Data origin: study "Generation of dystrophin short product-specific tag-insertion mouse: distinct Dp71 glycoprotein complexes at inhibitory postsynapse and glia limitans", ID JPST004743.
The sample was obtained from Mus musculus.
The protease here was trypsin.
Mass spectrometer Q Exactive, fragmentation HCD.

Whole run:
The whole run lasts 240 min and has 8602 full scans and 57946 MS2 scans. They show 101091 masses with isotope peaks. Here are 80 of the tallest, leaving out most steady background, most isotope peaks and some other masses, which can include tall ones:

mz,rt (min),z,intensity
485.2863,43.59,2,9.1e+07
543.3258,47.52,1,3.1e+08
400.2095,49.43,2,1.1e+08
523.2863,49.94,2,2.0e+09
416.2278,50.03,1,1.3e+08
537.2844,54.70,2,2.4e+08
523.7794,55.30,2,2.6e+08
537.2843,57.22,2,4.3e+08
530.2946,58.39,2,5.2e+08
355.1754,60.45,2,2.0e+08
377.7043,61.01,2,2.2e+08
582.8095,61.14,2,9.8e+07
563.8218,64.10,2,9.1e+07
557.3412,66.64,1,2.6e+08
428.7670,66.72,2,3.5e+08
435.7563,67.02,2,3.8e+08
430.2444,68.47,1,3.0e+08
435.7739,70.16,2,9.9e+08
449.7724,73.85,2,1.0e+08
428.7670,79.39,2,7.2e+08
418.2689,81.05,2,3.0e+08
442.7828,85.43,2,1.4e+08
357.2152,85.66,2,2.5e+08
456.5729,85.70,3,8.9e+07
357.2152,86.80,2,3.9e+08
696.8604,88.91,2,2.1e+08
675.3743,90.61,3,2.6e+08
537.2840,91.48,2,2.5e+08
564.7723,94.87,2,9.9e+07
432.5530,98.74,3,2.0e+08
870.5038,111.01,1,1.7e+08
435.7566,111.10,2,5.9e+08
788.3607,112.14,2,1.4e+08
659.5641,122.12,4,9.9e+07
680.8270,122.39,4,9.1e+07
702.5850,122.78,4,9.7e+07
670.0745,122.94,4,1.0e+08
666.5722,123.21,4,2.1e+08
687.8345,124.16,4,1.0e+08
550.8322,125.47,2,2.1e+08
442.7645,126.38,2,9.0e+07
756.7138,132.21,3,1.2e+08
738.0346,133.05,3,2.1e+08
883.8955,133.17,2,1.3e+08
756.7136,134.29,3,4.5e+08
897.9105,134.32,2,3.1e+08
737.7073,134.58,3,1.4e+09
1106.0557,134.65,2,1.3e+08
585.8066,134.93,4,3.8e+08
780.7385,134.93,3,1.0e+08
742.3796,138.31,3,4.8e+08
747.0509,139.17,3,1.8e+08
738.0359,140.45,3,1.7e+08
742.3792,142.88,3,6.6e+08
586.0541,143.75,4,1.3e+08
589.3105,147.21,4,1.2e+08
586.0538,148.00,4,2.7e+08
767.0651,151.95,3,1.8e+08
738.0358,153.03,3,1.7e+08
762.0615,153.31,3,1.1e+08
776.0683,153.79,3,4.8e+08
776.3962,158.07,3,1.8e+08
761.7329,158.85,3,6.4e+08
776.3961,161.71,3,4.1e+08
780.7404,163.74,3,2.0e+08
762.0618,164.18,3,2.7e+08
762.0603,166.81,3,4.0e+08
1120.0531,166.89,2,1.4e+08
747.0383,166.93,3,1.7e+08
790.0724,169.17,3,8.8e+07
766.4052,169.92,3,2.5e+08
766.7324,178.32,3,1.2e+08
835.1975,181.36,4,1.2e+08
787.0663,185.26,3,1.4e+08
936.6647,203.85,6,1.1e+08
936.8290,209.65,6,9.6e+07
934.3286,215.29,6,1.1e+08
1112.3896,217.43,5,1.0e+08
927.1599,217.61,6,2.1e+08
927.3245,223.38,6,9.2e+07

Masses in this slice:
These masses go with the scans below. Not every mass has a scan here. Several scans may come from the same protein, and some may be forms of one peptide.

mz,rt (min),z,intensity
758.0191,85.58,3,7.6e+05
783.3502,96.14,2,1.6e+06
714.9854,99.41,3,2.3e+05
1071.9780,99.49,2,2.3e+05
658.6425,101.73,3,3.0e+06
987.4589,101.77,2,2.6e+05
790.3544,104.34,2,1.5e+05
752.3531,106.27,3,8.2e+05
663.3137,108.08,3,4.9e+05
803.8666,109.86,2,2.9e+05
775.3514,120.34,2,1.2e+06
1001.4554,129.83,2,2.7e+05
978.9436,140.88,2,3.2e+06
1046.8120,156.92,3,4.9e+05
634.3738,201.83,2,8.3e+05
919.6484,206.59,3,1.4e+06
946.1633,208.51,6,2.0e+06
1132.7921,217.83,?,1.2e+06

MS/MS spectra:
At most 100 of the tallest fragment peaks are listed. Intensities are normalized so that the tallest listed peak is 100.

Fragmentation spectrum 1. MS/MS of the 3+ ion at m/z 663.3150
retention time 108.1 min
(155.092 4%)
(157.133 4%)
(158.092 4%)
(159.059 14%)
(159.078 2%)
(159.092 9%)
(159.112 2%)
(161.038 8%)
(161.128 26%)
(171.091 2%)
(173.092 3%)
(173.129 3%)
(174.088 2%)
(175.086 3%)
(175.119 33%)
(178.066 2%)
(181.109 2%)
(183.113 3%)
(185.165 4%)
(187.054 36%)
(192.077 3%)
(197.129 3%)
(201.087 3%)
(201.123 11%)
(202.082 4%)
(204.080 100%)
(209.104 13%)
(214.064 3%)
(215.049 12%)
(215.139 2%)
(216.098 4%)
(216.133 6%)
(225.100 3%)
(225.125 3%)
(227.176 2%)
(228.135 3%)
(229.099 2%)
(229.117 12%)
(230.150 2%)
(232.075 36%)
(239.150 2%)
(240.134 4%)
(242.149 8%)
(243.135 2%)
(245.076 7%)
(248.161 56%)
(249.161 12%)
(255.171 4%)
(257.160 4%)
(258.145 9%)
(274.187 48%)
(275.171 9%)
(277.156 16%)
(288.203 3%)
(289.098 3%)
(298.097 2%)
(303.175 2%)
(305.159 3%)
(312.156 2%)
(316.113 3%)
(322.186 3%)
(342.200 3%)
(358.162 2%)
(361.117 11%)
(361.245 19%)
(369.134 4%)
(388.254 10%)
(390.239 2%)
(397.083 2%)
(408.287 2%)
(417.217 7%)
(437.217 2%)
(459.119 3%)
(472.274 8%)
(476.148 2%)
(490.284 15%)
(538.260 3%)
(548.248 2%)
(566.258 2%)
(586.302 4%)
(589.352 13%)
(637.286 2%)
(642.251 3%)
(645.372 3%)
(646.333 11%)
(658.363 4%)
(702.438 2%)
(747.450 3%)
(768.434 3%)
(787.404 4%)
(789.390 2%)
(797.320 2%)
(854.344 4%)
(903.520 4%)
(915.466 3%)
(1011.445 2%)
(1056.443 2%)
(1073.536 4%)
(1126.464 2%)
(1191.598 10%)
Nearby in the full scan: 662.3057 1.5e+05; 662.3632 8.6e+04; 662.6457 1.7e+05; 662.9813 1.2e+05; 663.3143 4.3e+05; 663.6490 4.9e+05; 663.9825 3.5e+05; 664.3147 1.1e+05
What each peak is: no ion series assigned
Interpretation: no confident match

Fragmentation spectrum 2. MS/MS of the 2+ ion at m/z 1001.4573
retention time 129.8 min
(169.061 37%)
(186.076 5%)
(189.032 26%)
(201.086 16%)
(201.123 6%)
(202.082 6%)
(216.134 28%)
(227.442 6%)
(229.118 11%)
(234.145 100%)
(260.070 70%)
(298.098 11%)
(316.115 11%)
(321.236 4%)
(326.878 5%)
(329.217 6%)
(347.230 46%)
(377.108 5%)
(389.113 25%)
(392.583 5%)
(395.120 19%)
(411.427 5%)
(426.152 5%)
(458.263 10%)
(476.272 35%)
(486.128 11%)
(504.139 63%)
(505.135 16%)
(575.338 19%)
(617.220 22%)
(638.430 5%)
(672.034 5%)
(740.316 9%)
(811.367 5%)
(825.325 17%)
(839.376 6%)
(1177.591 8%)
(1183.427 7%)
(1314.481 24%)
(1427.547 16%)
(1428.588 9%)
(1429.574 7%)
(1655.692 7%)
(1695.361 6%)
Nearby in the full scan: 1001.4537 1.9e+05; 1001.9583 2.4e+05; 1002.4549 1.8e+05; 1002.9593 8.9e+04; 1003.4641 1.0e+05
What each peak is: 234.145 [y2], 260.070 [b2], 504.139 [b4], 347.230 [y3], 476.272 [y4], 216.134 [y2-H2O], 189.032 [b1], 389.113 [b3], 1314.481 [b11], 617.220 [b5], 575.338 [y5], 825.325 [b7], 1427.547 [b12], 201.086 [internal AE], 316.115 [internal AED], 486.128 [b4-H2O], 229.118 [internal DL], 298.098 [internal HC(+57.02)], 458.263 [y4-H2O], 1177.591 [y10], 1183.427 [b10-NH3], 1655.692 [b14], 329.217 [y3-H2O], 202.082 [internal SN], 201.123 [internal LS]
Interpretation: (+27.99)-C(+57.02)AEDLAHC(+57.02)QSNLVELSK
Est. probability: 0.90

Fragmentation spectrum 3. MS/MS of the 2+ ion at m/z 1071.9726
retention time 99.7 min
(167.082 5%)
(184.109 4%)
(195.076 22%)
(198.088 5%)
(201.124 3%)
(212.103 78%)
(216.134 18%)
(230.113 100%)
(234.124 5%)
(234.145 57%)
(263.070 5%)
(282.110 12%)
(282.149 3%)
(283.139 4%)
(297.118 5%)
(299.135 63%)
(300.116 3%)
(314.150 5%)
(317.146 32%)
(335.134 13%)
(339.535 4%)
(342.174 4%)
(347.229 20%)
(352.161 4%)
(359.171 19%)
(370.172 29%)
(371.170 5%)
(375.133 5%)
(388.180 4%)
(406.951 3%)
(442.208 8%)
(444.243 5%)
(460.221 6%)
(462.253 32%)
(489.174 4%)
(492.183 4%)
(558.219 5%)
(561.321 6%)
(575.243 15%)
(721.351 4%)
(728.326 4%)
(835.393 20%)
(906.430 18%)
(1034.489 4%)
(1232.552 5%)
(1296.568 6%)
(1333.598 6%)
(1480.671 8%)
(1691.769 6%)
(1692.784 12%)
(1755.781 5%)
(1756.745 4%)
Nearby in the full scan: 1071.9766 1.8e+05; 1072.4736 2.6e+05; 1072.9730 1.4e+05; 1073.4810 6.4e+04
What each peak is: 230.113 [b2], 212.103 [b2-H2O], 299.135 [b3-H2O], 234.145 [y2], 317.146 [b3], 462.253 [y4], 370.172 [b4-H2O], 835.393 [y7], 347.229 [y3], 359.171 [internal PNF], 216.134 [y2-H2O], 906.430 [y8], 575.243 [internal PNFTD], 1692.784 [y15-CH4SO M+1], 1480.671 [y13-CH4SO], 1333.598 [y12-CH4SO], 1691.769 [y15-CH4SO], 561.321 [y5], 1296.568 [y11], 375.133 [internal C(+57.02)VD], 1232.552 [y11-CH4SO], 263.070 [internal DM(+15.99)], 444.243 [y4-H2O], 1755.781 [y15], 1034.489 [y9], 489.174 [internal NC(+57.02)VD], 721.351 [y6], 388.180 [b4], 283.139 [internal APN], 728.326 [b7-H2O], 201.124 [internal IS], 300.116 [b3-NH3]
Interpretation: TQSAPNFTDM(+15.99)QANC(+57.02)VDISK
Est. probability: 0.99

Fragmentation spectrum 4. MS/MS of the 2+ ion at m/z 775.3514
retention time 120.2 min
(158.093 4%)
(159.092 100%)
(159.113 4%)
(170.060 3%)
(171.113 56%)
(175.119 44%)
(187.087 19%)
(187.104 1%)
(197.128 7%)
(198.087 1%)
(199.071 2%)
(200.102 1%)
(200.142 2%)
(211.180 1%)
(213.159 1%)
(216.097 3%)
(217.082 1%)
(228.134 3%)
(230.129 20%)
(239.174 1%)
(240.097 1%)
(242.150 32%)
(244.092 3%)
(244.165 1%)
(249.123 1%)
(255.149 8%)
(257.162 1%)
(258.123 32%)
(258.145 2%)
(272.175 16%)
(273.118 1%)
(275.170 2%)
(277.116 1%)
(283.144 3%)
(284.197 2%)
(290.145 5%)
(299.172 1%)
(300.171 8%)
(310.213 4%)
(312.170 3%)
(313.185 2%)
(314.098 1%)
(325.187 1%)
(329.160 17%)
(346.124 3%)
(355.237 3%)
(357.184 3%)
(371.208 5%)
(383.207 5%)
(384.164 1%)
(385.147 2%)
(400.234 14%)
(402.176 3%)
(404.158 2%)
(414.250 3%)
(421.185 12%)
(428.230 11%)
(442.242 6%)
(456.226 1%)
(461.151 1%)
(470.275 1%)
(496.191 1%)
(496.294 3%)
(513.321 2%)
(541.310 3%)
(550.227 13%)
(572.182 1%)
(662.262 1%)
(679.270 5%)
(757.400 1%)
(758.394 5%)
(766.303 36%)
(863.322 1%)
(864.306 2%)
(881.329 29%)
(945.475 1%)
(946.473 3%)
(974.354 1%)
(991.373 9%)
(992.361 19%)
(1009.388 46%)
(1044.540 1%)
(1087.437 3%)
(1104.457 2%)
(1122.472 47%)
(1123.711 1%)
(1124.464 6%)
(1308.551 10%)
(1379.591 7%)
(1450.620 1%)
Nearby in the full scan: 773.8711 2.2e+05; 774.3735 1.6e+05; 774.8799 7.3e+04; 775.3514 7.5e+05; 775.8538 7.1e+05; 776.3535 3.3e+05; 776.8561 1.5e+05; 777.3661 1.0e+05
What each peak is: 159.092 [Imm-W], 171.113 [b2], 1122.472 [y9], 1009.388 [y8], 175.119 [y1], 766.303 [y6], 242.150 [b3], 258.123 [internal AW], 881.329 [y7], 230.129 [internal AW-CO], 992.361 [y8-NH3], 329.160 [internal AAW], 272.175 [internal WL-CO], 400.234 [a4], 550.227 [y4], 421.185 [y3], 428.230 [b4], 1308.551 [y10], 991.373 [y8-H2O], 300.171 [internal WL], 1379.591 [y11], 442.242 [internal AAWL], 371.208 [internal AWL], 290.145 [y2], 679.270 [y5], 158.093 [y1-NH3], 541.310 [b5], 346.124 [internal SEE], 216.097 [internal QD-CO], 244.092 [internal QD], 864.306 [y7-NH3], 1104.457 [y9-H2O], 404.158 [y3-NH3], 199.071 [internal SE-H2O], 513.321 [a5], 273.118 [y2-NH3], 217.082 [internal SE], 863.322 [y7-H2O], 1450.620 [y12], 461.151 [internal DSEE], 496.191 [y8-H2O 2+]
Interpretation: VAAWLQDSEEMDR
Est. probability: 0.99

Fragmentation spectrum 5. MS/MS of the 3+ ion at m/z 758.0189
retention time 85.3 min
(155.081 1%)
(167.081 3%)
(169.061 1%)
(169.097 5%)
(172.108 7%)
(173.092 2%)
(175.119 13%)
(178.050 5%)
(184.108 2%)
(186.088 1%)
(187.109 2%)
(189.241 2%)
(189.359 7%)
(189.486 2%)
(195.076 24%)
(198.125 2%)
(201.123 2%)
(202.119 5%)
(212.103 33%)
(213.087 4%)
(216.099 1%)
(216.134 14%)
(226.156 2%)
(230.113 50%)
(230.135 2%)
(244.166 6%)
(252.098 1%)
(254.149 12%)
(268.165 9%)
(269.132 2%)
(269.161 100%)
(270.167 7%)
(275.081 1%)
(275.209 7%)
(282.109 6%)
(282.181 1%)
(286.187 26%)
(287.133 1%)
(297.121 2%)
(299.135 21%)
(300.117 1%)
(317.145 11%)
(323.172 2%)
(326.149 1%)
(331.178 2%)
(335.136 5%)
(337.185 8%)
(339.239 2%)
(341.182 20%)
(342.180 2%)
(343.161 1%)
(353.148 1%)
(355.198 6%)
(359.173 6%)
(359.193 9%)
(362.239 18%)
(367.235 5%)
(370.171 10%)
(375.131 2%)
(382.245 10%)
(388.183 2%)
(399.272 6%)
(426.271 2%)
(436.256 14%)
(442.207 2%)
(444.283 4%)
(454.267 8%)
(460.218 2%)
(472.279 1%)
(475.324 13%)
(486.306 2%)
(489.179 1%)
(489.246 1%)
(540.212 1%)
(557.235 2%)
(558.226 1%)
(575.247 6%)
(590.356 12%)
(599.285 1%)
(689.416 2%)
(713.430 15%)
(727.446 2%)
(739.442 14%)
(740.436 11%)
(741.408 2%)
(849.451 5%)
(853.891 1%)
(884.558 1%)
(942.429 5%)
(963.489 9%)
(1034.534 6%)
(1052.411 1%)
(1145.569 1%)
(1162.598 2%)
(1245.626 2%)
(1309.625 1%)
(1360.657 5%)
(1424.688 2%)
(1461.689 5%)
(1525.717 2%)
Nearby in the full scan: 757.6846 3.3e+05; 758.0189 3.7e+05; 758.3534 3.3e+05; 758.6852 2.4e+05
What each peak is: 230.113 [b2], 212.103 [b2-H2O], 299.135 [b3-H2O], 362.239 [y3], 475.324 [y4], 590.356 [y5], 317.145 [b3], 370.171 [b4-H2O], 963.489 [y8], 275.209 [y2], 359.173 [internal PNF], 1034.534 [y9], 575.247 [internal PNFTD], 1360.657 [y12-CH4SO], 849.451 [y7], 202.119 [a2], 942.429 [y16 2+], 213.087 [b2-NH3], 1245.626 [y11-CH4SO], 689.416 [y6], 460.218 [internal PNFT], 388.183 [b4], 375.131 [internal C(+57.02)VD], 1162.598 [y10], 1525.717 [y13], 489.179 [internal NC(+57.02)VD], 300.117 [b3-NH3], 599.285 [b6], 1145.569 [y10-NH3], 287.133 [internal QSA], 1309.625 [y11]
Interpretation: TQSAPNFTDM(+15.99)QANC(+57.02)VDISKK at M+1
Est. probability: 0.99

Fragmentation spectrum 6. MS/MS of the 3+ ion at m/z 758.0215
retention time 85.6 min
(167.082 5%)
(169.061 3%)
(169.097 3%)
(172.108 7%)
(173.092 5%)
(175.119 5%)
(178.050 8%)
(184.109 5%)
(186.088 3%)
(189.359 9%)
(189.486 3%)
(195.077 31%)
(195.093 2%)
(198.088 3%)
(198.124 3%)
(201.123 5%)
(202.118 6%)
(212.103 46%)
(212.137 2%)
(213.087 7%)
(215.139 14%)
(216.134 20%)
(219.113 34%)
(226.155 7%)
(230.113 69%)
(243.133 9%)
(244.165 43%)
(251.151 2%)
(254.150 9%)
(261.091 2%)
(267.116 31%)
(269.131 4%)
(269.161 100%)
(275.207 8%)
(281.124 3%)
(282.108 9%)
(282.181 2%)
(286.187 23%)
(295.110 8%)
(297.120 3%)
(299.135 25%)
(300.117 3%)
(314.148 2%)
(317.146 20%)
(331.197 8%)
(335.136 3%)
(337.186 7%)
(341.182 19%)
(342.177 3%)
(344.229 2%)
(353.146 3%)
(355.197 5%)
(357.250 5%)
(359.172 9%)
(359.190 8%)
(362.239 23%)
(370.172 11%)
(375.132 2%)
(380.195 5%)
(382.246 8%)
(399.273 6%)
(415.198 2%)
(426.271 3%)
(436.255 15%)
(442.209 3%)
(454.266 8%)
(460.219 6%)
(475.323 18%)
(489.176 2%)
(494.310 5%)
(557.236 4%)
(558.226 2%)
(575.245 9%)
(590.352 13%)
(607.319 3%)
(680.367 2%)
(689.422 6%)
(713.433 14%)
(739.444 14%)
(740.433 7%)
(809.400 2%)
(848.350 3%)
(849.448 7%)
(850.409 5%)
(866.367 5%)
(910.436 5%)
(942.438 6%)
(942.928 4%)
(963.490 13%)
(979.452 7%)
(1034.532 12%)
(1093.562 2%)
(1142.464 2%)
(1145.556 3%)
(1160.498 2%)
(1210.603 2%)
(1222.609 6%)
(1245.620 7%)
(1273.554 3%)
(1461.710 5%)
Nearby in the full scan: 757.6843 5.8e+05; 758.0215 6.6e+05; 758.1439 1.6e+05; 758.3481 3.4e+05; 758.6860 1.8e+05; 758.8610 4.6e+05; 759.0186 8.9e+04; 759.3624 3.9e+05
What each peak is: 230.113 [b2], 212.103 [b2-H2O], 299.135 [b3-H2O], 362.239 [y3], 317.146 [b3], 475.323 [y4], 590.352 [y5], 963.490 [y8], 1034.532 [y9], 370.172 [b4-H2O], 575.245 [internal PNFTD], 359.172 [internal PNF], 275.207 [y2], 849.448 [y7], 1245.620 [y11-CH4SO], 213.087 [b2-NH3], 689.422 [y6], 460.219 [internal PNFT], 942.438 [y16 2+], 202.118 [a2], 910.436 [y16-CH4SO 2+], 300.117 [b3-NH3], 1145.556 [y10-NH3], 375.132 [internal C(+57.02)VD], 489.176 [internal NC(+57.02)VD], 344.229 [y3-H2O], 314.148 [internal QAN]
Interpretation: TQSAPNFTDM(+15.99)QANC(+57.02)VDISKK at M+1
Est. probability: 0.98

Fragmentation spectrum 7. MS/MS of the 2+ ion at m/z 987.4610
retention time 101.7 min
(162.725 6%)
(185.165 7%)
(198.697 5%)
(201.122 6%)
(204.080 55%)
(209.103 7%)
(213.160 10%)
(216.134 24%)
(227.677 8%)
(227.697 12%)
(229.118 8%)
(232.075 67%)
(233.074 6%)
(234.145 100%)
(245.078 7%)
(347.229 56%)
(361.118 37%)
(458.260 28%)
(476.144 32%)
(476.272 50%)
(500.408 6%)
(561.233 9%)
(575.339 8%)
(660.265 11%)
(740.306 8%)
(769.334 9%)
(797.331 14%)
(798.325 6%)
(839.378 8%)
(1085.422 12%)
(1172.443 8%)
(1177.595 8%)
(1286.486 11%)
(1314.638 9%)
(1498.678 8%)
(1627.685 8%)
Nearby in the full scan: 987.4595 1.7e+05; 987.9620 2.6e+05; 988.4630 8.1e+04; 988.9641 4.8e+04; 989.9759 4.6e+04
Compared with scan 2, this peptide measures about 27.99 Da lighter. Shared peaks include scan 2's y2, y3, y4, y5 and y10. Shifted by that mass: that scan's b2 to 232.075, b3 to 361.118, b4 to 476.144, b7 to 797.331, b11 to 1286.486.
What each peak is: 234.145 [y2], 232.075 [b2], 347.229 [y3], 204.080 [a2], 476.272 [y4], 361.118 [b3], 476.144 [b4], 458.260 [y4-H2O], 216.134 [y2-H2O], 797.331 [b7], 1085.422 [b9], 1286.486 [b11], 660.265 [b6], 213.160 [internal LV], 1314.638 [y11], 769.334 [a7], 229.118 [internal DL], 1172.443 [b10], 575.339 [y5], 1627.685 [b14], 1177.595 [y10], 185.165 [internal LV-CO], 209.103 [internal AH], 245.078 [internal ED], 201.122 [internal LS]
Interpretation: C(+57.02)AEDLAHC(+57.02)QSNLVELSK
Est. probability: 0.99

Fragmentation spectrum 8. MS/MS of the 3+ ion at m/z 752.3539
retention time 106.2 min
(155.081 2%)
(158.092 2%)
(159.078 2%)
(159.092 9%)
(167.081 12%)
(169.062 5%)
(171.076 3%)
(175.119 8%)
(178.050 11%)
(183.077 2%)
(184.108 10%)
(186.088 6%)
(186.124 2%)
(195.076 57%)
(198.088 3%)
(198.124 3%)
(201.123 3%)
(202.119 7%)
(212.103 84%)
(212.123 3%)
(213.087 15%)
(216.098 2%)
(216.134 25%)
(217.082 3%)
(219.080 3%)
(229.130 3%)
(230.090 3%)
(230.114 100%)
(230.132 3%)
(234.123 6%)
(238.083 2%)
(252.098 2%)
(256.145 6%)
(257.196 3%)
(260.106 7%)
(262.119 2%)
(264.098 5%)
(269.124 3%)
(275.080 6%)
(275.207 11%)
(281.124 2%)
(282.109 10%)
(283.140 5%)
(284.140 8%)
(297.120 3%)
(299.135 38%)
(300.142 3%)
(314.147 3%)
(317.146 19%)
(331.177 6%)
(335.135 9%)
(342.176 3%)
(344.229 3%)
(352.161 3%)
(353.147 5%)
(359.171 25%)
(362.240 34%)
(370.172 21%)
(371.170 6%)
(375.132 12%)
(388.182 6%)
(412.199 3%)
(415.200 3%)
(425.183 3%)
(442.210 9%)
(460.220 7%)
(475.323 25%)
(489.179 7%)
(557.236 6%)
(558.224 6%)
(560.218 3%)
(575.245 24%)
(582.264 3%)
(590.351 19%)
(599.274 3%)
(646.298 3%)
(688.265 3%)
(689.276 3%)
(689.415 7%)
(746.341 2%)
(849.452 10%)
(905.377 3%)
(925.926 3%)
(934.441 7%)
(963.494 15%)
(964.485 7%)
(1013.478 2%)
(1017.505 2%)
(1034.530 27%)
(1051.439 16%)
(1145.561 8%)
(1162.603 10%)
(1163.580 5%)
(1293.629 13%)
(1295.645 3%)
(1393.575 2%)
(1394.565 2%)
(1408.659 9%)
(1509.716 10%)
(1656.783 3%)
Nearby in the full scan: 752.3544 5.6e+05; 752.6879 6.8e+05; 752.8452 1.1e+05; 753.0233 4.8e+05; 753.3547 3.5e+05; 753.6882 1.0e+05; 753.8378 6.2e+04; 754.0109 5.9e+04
Against scan 3, the neutral mass is about 112.11 Da heavier. The peaks in common include scan 3's b2, b3 and b4. Shifted by that mass: that scan's y11 to 1408.659 (y12 here).
What each peak is: 230.114 [b2], 212.103 [b2-H2O], 299.135 [b3-H2O], 362.240 [y3], 1034.530 [y9], 475.323 [y4], 216.134 [internal SK], 359.171 [internal PNF], 575.245 [internal PNFTD], 370.172 [b4-H2O], 590.351 [y5], 317.146 [b3], 963.494 [y8], 213.087 [b2-NH3], 1293.629 [y11], 375.132 [internal DMQ], 275.207 [y2], 849.452 [y7], 1509.716 [y13], 1162.603 [y10], 1408.659 [y12], 1145.561 [y10-NH3], 260.106 [internal MQ], 934.441 [y16 2+], 689.415 [y6], 460.220 [internal PNFT], 202.119 [a2], 489.179 [internal NC(+57.02)VD], 234.123 [internal NF-CO], 275.080 [internal NC(+57.02)], 388.182 [b4], 186.088 [internal AN], 283.140 [internal APN], 314.147 [internal QAN], 599.274 [b6], 198.088 [internal QS-H2O], 925.926 [y16-NH3 2+], 198.124 [internal SK-H2O], 1656.783 [y14], 217.082 [internal TD], 344.229 [y3-H2O], 257.196 [y2-H2O], 201.123 [internal IS], 1017.505 [y9-NH3], 262.119 [internal NF], 216.098 [internal QS], 746.341 [b7], 1013.478 [y18 2+], 158.092 [internal AN-CO], 159.078 [internal SA]
Interpretation: TQSAPNFTDMQANC(+57.02)VDISKK
Est. probability: 0.99

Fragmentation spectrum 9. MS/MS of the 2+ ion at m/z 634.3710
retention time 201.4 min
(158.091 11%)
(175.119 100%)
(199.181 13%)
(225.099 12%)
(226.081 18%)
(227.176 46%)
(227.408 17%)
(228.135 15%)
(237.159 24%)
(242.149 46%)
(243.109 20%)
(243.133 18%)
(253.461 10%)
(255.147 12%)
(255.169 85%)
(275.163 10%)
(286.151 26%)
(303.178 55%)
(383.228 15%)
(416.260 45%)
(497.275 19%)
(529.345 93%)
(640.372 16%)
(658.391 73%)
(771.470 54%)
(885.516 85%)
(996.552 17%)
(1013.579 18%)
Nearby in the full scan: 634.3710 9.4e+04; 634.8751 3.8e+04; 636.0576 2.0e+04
What each peak is: 175.119 [y1], 529.345 [y4], 255.169 [b2], 885.516 [y7], 658.391 [y5], 303.178 [y2], 771.470 [y6], 242.149 [internal LQ], 227.176 [a2], 416.260 [y3], 286.151 [y2-NH3], 237.159 [b2-H2O], 243.109 [internal QN], 497.275 [b4], 243.133 [internal LE], 1013.579 [y8], 996.552 [y8-NH3], 640.372 [y5-H2O], 383.228 [b3], 228.135 [internal NL], 158.091 [y1-NH3]
Interpretation: (+27.99)-LLQNLEILQR
Est. probability: 0.90

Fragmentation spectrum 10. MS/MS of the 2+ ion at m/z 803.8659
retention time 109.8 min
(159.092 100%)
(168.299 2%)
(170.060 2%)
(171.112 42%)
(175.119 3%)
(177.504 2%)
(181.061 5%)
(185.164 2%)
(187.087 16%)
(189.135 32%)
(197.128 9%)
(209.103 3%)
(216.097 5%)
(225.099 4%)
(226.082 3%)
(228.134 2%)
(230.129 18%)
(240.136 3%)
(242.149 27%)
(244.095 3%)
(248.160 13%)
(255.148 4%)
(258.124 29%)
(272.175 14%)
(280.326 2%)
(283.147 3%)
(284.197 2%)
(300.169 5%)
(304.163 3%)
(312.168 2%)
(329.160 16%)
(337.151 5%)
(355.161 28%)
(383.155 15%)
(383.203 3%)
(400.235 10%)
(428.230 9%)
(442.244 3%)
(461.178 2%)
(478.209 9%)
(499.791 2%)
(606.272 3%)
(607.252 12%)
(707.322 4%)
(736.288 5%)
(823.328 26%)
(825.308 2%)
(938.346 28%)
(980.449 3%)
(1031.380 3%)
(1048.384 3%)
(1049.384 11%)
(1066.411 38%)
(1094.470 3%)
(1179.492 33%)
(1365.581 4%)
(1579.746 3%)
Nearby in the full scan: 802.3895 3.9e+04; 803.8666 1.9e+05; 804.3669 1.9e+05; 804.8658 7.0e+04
Compared with scan 4, this peptide measures about 57.03 Da heavier. Recurring here: scan 4's b2, b3, b4 and y1. Shifted by that mass: scan 4's y3 to 478.209, y4 to 607.252, y5 to 736.288, y6 to 823.328, y7 to 938.346.
What each peak is: 159.092 [Imm-W], 171.112 [b2], 1066.411 [y8], 1179.492 [y9], 258.124 [internal AW], 938.346 [y7], 242.149 [b3], 823.328 [y6], 230.129 [internal AW-CO], 329.160 [internal AAW], 272.175 [internal WL-CO], 607.252 [y4], 1049.384 [y8-NH3], 400.235 [a4], 478.209 [y3], 428.230 [b4], 216.097 [internal QD-CO], 300.169 [internal WL], 736.288 [y5], 1365.581 [y10], 175.119 [y1], 442.244 [internal AAWL], 1048.384 [y8-H2O], 244.095 [internal QD], 461.178 [y3-NH3]
Interpretation: VAAWLQDSEEM(+57.02)DR
Est. probability: 0.55
Other possibilities: VAAWLQDSEEMD(+57.02)R 0.20

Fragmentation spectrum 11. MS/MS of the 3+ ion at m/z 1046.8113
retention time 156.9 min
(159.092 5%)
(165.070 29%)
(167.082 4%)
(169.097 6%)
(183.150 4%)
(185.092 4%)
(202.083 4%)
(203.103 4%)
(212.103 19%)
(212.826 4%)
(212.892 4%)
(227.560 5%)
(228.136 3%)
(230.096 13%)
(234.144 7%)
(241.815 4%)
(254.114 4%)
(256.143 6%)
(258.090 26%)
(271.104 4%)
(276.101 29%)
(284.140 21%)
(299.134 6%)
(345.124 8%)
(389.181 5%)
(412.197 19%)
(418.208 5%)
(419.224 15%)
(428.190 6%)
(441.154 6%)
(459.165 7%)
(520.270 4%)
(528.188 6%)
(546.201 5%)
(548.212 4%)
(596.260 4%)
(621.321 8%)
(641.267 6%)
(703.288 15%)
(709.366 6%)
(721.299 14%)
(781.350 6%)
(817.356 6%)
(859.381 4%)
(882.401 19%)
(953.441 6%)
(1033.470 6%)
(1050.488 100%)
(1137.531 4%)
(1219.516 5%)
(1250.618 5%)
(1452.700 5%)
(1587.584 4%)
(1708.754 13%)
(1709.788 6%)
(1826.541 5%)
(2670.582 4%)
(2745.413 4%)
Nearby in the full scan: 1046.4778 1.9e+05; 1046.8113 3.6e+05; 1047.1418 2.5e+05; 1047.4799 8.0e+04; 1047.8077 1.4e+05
What each peak is: 1050.488 [y10], 276.101 [b2], 258.090 [b2-H2O], 284.140 [internal PW], 412.197 [internal PWQ], 212.103 [b2-CH4SO], 882.401 [y8], 419.224 [y4], 703.288 [b6-H2O], 721.299 [b6], 1708.754 [y16], 345.124 [internal PC(+57.02)S], 621.321 [y6], 459.165 [internal PC(+57.02)SN], 234.144 [y2], 953.441 [y9], 169.097 [internal PA], 299.134 [internal PNS], 781.350 [y7], 1033.470 [y10-NH3], 709.366 [internal PWQSPL], 256.143 [internal PW-CO], 1250.618 [y12], 159.092 [Imm-W], 1219.516 [b10], 546.201 [internal PC(+57.02)SNS], 203.103 [internal TT], 185.092 [internal SP], 202.083 [internal NS], 520.270 [y5], 167.082 [internal SP-H2O]
Interpretation: M(+15.99)QPNSFPWQSPLPC(+57.02)SNSLPATC(+57.02)TTGQSK at M+1
Est. probability: 0.90

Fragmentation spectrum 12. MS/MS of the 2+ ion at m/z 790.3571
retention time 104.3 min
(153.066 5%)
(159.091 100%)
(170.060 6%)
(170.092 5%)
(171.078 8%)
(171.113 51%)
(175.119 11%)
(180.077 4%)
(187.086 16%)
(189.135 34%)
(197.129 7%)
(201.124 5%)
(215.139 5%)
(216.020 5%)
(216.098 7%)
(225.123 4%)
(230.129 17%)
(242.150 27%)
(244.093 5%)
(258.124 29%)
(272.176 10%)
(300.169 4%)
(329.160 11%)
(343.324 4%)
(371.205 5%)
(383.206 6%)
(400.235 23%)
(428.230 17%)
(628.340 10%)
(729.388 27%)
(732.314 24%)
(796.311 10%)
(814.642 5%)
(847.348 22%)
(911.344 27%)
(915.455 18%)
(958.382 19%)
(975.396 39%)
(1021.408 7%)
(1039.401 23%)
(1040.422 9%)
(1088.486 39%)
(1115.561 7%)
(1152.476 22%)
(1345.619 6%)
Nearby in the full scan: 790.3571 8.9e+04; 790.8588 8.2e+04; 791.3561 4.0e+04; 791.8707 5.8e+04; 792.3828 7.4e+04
What each peak is: 159.091 [Imm-W], 171.113 [b2], 975.396 [y8-CH4SO], 1088.486 [y9-CH4SO], 189.135 [y1], 258.124 [internal AW], 242.150 [b3], 911.344 [y7], 732.314 [y12-NH3 2+], 1039.401 [y8], 400.235 [a4], 847.348 [y7-CH4SO], 1152.476 [y9], 230.129 [internal AW-CO], 428.230 [b4], 329.160 [internal AAW], 796.311 [y6], 272.176 [internal WL-CO], 216.098 [internal QD-CO], 244.093 [internal QD], 371.205 [internal AWL], 300.169 [internal WL]
Interpretation: VAAWLQDSEEM(+15.99)DR(+14.02)
Est. probability: 0.30
Other possibilities: VAAWLQDSE(+14.02)EM(+15.99)DR 0.20; VAAWLQDSEE(+14.02)M(+15.99)DR 0.20; VAAWLQDSEEM(+15.99)D(+14.02)R 0.15

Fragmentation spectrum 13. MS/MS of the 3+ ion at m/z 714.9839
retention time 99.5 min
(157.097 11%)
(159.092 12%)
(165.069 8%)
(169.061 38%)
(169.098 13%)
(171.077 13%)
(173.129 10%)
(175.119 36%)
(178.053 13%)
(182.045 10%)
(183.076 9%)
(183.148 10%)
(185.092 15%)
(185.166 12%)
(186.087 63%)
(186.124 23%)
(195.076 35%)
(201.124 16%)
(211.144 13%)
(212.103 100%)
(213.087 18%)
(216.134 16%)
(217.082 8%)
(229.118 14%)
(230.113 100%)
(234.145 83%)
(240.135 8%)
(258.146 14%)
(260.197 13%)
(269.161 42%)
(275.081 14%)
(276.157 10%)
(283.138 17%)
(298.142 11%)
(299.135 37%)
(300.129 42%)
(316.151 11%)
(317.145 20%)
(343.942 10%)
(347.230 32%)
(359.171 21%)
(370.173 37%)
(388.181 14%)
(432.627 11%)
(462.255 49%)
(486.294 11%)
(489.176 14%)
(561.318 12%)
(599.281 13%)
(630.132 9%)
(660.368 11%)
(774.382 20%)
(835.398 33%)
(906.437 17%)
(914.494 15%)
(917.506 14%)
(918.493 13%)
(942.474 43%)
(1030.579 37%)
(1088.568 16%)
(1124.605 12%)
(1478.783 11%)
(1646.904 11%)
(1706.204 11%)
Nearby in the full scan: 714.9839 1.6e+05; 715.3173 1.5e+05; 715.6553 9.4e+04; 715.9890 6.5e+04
The same neutral mass as scan 3, at another charge and at about the same time. Shared peaks include that scan's b3, b4, y2, y3, y4, y5, y7 and y8.
What each peak is: 212.103 [b2-H2O], 230.113 [b2], 234.145 [y2], 186.087 [internal AN], 462.255 [y4], 299.135 [b3-H2O], 370.173 [b4-H2O], 835.398 [y7], 347.230 [y3], 359.171 [internal PNF], 317.145 [b3], 213.087 [b2-NH3], 906.437 [y8], 283.138 [internal APN], 216.134 [y2-H2O], 201.124 [internal IS], 275.081 [internal NC(+57.02)], 229.118 [internal DI], 489.176 [internal NC(+57.02)VD], 388.181 [b4], 599.281 [b6], 169.098 [internal AP], 561.318 [y5], 298.142 [internal DIS-H2O], 316.151 [internal DIS], 173.129 [internal IS-CO], 217.082 [internal TD]
Interpretation: TQSAPNFTDM(+15.99)QANC(+57.02)VDISK
Est. probability: 0.99

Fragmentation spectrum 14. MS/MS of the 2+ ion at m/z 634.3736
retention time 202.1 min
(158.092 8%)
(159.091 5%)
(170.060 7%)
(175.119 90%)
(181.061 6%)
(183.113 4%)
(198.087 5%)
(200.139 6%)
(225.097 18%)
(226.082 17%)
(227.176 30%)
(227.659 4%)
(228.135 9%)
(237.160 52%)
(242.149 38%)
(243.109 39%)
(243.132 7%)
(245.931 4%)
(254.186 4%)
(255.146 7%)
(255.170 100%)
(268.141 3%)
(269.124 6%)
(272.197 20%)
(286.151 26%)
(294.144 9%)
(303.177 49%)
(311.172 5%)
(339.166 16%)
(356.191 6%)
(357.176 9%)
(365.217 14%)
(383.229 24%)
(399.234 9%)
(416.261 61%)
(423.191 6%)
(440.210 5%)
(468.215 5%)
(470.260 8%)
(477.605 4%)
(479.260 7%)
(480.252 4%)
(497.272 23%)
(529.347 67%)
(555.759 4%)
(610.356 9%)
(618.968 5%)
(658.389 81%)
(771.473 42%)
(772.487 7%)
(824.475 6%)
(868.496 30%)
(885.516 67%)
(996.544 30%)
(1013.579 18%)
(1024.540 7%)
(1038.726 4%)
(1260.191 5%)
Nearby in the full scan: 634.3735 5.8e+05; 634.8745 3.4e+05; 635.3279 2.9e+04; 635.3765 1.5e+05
The same precursor as scan 9. Recurring here: that scan's y1, y2, y3, y4, y5, y6, y7 and y8.
What each peak is: 255.170 [b2], 175.119 [y1], 658.389 [y5], 885.516 [y7], 529.347 [y4], 416.261 [y3], 237.160 [b2-H2O], 303.177 [y2], 771.473 [y6], 243.109 [internal QN], 242.149 [internal LQ], 996.544 [y8-NH3], 868.496 [y7-NH3], 227.176 [a2], 286.151 [y2-NH3], 383.229 [b3], 497.272 [b4], 1013.579 [y8], 339.166 [internal NLE-H2O], 365.217 [b3-H2O], 228.135 [internal NL], 399.234 [y3-NH3], 610.356 [b5], 357.176 [internal NLE], 158.092 [y1-NH3], 470.260 [internal NLEI], 479.260 [b4-H2O], 243.132 [internal LE], 200.139 [internal NL-CO], 356.191 [internal LQN]
Interpretation: (+27.99)-LLQNLEILQR
Est. probability: 0.85

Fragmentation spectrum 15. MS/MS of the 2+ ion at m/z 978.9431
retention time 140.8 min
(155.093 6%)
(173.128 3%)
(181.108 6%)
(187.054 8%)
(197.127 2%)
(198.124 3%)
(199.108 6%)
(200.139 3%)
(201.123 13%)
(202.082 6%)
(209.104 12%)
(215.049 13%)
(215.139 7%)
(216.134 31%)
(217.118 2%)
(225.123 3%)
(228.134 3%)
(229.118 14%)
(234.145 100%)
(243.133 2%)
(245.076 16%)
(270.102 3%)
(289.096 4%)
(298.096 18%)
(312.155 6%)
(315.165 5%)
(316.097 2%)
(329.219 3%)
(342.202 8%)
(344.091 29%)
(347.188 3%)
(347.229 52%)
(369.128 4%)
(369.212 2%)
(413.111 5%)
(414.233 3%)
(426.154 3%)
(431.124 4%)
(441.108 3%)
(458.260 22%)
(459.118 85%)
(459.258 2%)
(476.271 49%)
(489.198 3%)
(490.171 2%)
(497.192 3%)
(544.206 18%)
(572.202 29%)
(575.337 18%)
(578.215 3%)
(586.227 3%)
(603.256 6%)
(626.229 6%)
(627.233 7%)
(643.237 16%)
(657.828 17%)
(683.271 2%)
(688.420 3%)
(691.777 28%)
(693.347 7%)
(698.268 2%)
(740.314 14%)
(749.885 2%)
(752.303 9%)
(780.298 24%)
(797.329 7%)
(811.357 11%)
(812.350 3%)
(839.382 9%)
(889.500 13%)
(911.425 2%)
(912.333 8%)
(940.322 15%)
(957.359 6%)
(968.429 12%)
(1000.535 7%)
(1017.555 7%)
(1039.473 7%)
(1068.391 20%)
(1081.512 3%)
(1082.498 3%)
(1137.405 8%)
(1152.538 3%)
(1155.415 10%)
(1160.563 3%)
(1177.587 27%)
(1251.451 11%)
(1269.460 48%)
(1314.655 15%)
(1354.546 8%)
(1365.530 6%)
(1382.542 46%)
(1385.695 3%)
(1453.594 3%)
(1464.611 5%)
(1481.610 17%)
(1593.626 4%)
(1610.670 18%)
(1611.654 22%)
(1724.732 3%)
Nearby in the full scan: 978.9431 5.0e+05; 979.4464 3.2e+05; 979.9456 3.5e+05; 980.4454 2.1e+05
Compared with scan 7, the neutral mass is about 17.04 Da lighter. Recurring here: that scan's y2, y3, y4, y5, y10 and y11. Moved by the same mass: scan 7's b3 to 344.091, b4 to 459.118, b6 to 643.237, b7 to 780.298, b9 to 1068.391.
What each peak is: 234.145 [y2], 459.118 [b4], 347.229 [y3], 476.271 [y4], 1269.460 [b11], 1382.542 [b12], 216.134 [y2-H2O], 572.202 [b5], 344.091 [b3], 691.777 [b12 2+], 1177.587 [y10], 780.298 [b7], 458.260 [y4-H2O], 1068.391 [b9], 1610.670 [b14], 298.096 [internal HC(+57.02)], 544.206 [a5], 575.337 [y5], 657.828 [y11 2+], 1481.610 [b13], 245.076 [internal ED], 643.237 [b6], 1314.655 [y11], 940.322 [b8], 229.118 [internal DL], 889.500 [y8], 215.049 [b2], 201.123 [internal LS], 209.104 [internal AH], 1251.451 [b11-H2O], 1155.415 [b10], 752.303 [a7], 342.202 [internal LVE], 1354.546 [a12], 1137.405 [b10-H2O], 187.054 [a2], 912.333 [a8], 797.329 [b14-NH3 2+], 215.139 [internal EL-CO], 693.347 [y12 2+], 1017.555 [y9], 1000.535 [y9-NH3], 626.229 [b11-H2O 2+], 181.108 [internal AH-CO], 202.082 [internal SN], 1365.530 [b12-NH3], 315.165 [internal SNL], 289.096 [internal C(+57.02)Q], 1593.626 [b14-NH3], 431.124 [a4], 1385.695 [y12], 441.108 [b4-H2O], 497.192 [internal AHC(+57.02)Q], 426.154 [internal HC(+57.02)Q], 329.219 [y3-H2O], 688.420 [y6], 228.134 [internal NL], 200.139 [internal NL-CO], 578.215 [b10 2+], 225.123 [internal EL-H2O], 1160.563 [y10-NH3], 270.102 [internal HC(+57.02)-CO], 173.128 [internal LS-CO], 414.233 [internal SNLV], 316.097 [a3], 243.133 [internal EL], 749.885 [y13 2+], 490.171 [internal C(+57.02)QSN], 217.118 [y2-NH3], 683.271 [b12-NH3 2+]
Interpretation: C(+39.99)AEDLAHC(+57.02)QSNLVELSK
Est. probability: 0.75

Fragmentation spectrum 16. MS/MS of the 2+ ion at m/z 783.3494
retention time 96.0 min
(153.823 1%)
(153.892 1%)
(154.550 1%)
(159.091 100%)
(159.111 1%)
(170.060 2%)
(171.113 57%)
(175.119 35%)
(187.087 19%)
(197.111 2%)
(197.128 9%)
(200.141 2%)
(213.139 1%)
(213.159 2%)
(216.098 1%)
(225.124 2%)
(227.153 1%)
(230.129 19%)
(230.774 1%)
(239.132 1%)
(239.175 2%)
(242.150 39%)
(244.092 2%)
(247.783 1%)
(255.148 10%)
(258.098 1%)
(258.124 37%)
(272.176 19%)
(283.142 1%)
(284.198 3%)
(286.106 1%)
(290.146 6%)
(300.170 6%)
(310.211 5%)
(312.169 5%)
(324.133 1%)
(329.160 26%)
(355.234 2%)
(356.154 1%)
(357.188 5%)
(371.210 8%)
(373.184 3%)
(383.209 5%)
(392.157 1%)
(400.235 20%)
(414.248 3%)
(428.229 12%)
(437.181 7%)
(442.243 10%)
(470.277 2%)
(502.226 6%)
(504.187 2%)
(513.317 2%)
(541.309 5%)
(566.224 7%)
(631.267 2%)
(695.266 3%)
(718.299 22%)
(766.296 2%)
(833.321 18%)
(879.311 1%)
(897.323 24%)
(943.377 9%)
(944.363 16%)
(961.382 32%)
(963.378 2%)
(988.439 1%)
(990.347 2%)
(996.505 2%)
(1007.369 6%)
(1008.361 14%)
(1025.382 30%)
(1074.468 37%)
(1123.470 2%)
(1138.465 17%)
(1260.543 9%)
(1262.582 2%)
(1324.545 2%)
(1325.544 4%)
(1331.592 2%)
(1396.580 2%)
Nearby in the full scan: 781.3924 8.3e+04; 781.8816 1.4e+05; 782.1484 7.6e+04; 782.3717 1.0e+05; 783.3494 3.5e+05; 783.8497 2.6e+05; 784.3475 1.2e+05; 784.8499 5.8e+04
Compared with scan 4, the neutral mass is about 16.00 Da heavier. The peaks in common include that scan's b2, b3, b4, b5, y1 and y2. Moved by the same mass: that scan's y3 to 437.181, y4 to 566.224, y5 to 695.266, y7 to 897.323, y8 to 1025.382.
What each peak is: 159.091 [Imm-W], 171.113 [b2], 242.150 [b3], 258.124 [internal AW], 1074.468 [y9-CH4SO], 175.119 [y1], 961.382 [y8-CH4SO], 1025.382 [y8], 329.160 [internal AAW], 897.323 [y7], 718.299 [y6-CH4SO], 400.235 [a4], 272.176 [internal WL-CO], 230.129 [internal AW-CO], 833.321 [y7-CH4SO], 1138.465 [y9], 1008.361 [y8-NH3], 428.229 [b4], 442.243 [internal AAWL], 1260.543 [y10-CH4SO], 371.210 [internal AWL], 437.181 [y3], 566.224 [y4], 502.226 [y4-CH4SO], 290.146 [y2], 1007.369 [y8-H2O], 300.170 [internal WL], 541.309 [b5], 695.266 [y5], 373.184 [y3-CH4SO], 1331.592 [y11-CH4SO], 631.267 [y5-CH4SO], 1324.545 [y10], 513.317 [a5], 244.092 [internal QD], 504.187 [y8-H2O 2+], 879.311 [y7-H2O], 216.098 [internal QD-CO]
Interpretation: VAAWLQDSEEM(+15.99)DR
Est. probability: 0.99

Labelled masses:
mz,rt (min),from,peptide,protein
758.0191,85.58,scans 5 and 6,TQSAPNFTDM(+15.99)QANC(+57.02)VDISKK at M+1,Osbpl6
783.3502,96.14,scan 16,VAAWLQDSEEM(+15.99)DR,Osbpl6
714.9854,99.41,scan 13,TQSAPNFTDM(+15.99)QANC(+57.02)VDISK,Osbpl6
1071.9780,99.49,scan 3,TQSAPNFTDM(+15.99)QANC(+57.02)VDISK,Osbpl6
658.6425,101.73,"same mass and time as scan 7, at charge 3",C(+57.02)AEDLAHC(+57.02)QSNLVELSK,Osbpl6
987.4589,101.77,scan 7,C(+57.02)AEDLAHC(+57.02)QSNLVELSK,Osbpl6
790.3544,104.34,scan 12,VAAWLQDSEEM(+15.99)DR(+14.02) (site uncertain),Osbpl6
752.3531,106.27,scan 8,TQSAPNFTDMQANC(+57.02)VDISKK,Osbpl6
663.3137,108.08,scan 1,unknown,-
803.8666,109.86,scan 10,VAAWLQDSEEM(+57.02)DR (uncertain),"Osbpl6, if the peptide is right"
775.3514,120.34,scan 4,VAAWLQDSEEMDR,Osbpl6
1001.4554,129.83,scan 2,(+27.99)-C(+57.02)AEDLAHC(+57.02)QSNLVELSK,Osbpl6
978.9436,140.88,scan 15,C(+39.99)AEDLAHC(+57.02)QSNLVELSK (uncertain),"Osbpl6, if the peptide is right"
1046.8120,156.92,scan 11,M(+15.99)QPNSFPWQSPLPC(+57.02)SNSLPATC(+57.02)TTGQSK at M+1,Osbpl6
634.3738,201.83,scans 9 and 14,(+27.99)-LLQNLEILQR,Osbpl6
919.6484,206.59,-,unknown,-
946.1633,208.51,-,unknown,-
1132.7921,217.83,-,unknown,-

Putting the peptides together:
- Scans 2, 3, 4, 5, 6, 7, 8, 9, 11, 12, 13, 14 and 16: 6 peptides of Oxysterol-binding protein-related protein 6 (Osbpl6, Q8BXR9). These scans cover residues 220-307 of its 959 residues. Scans 10 and 15 may belong here too.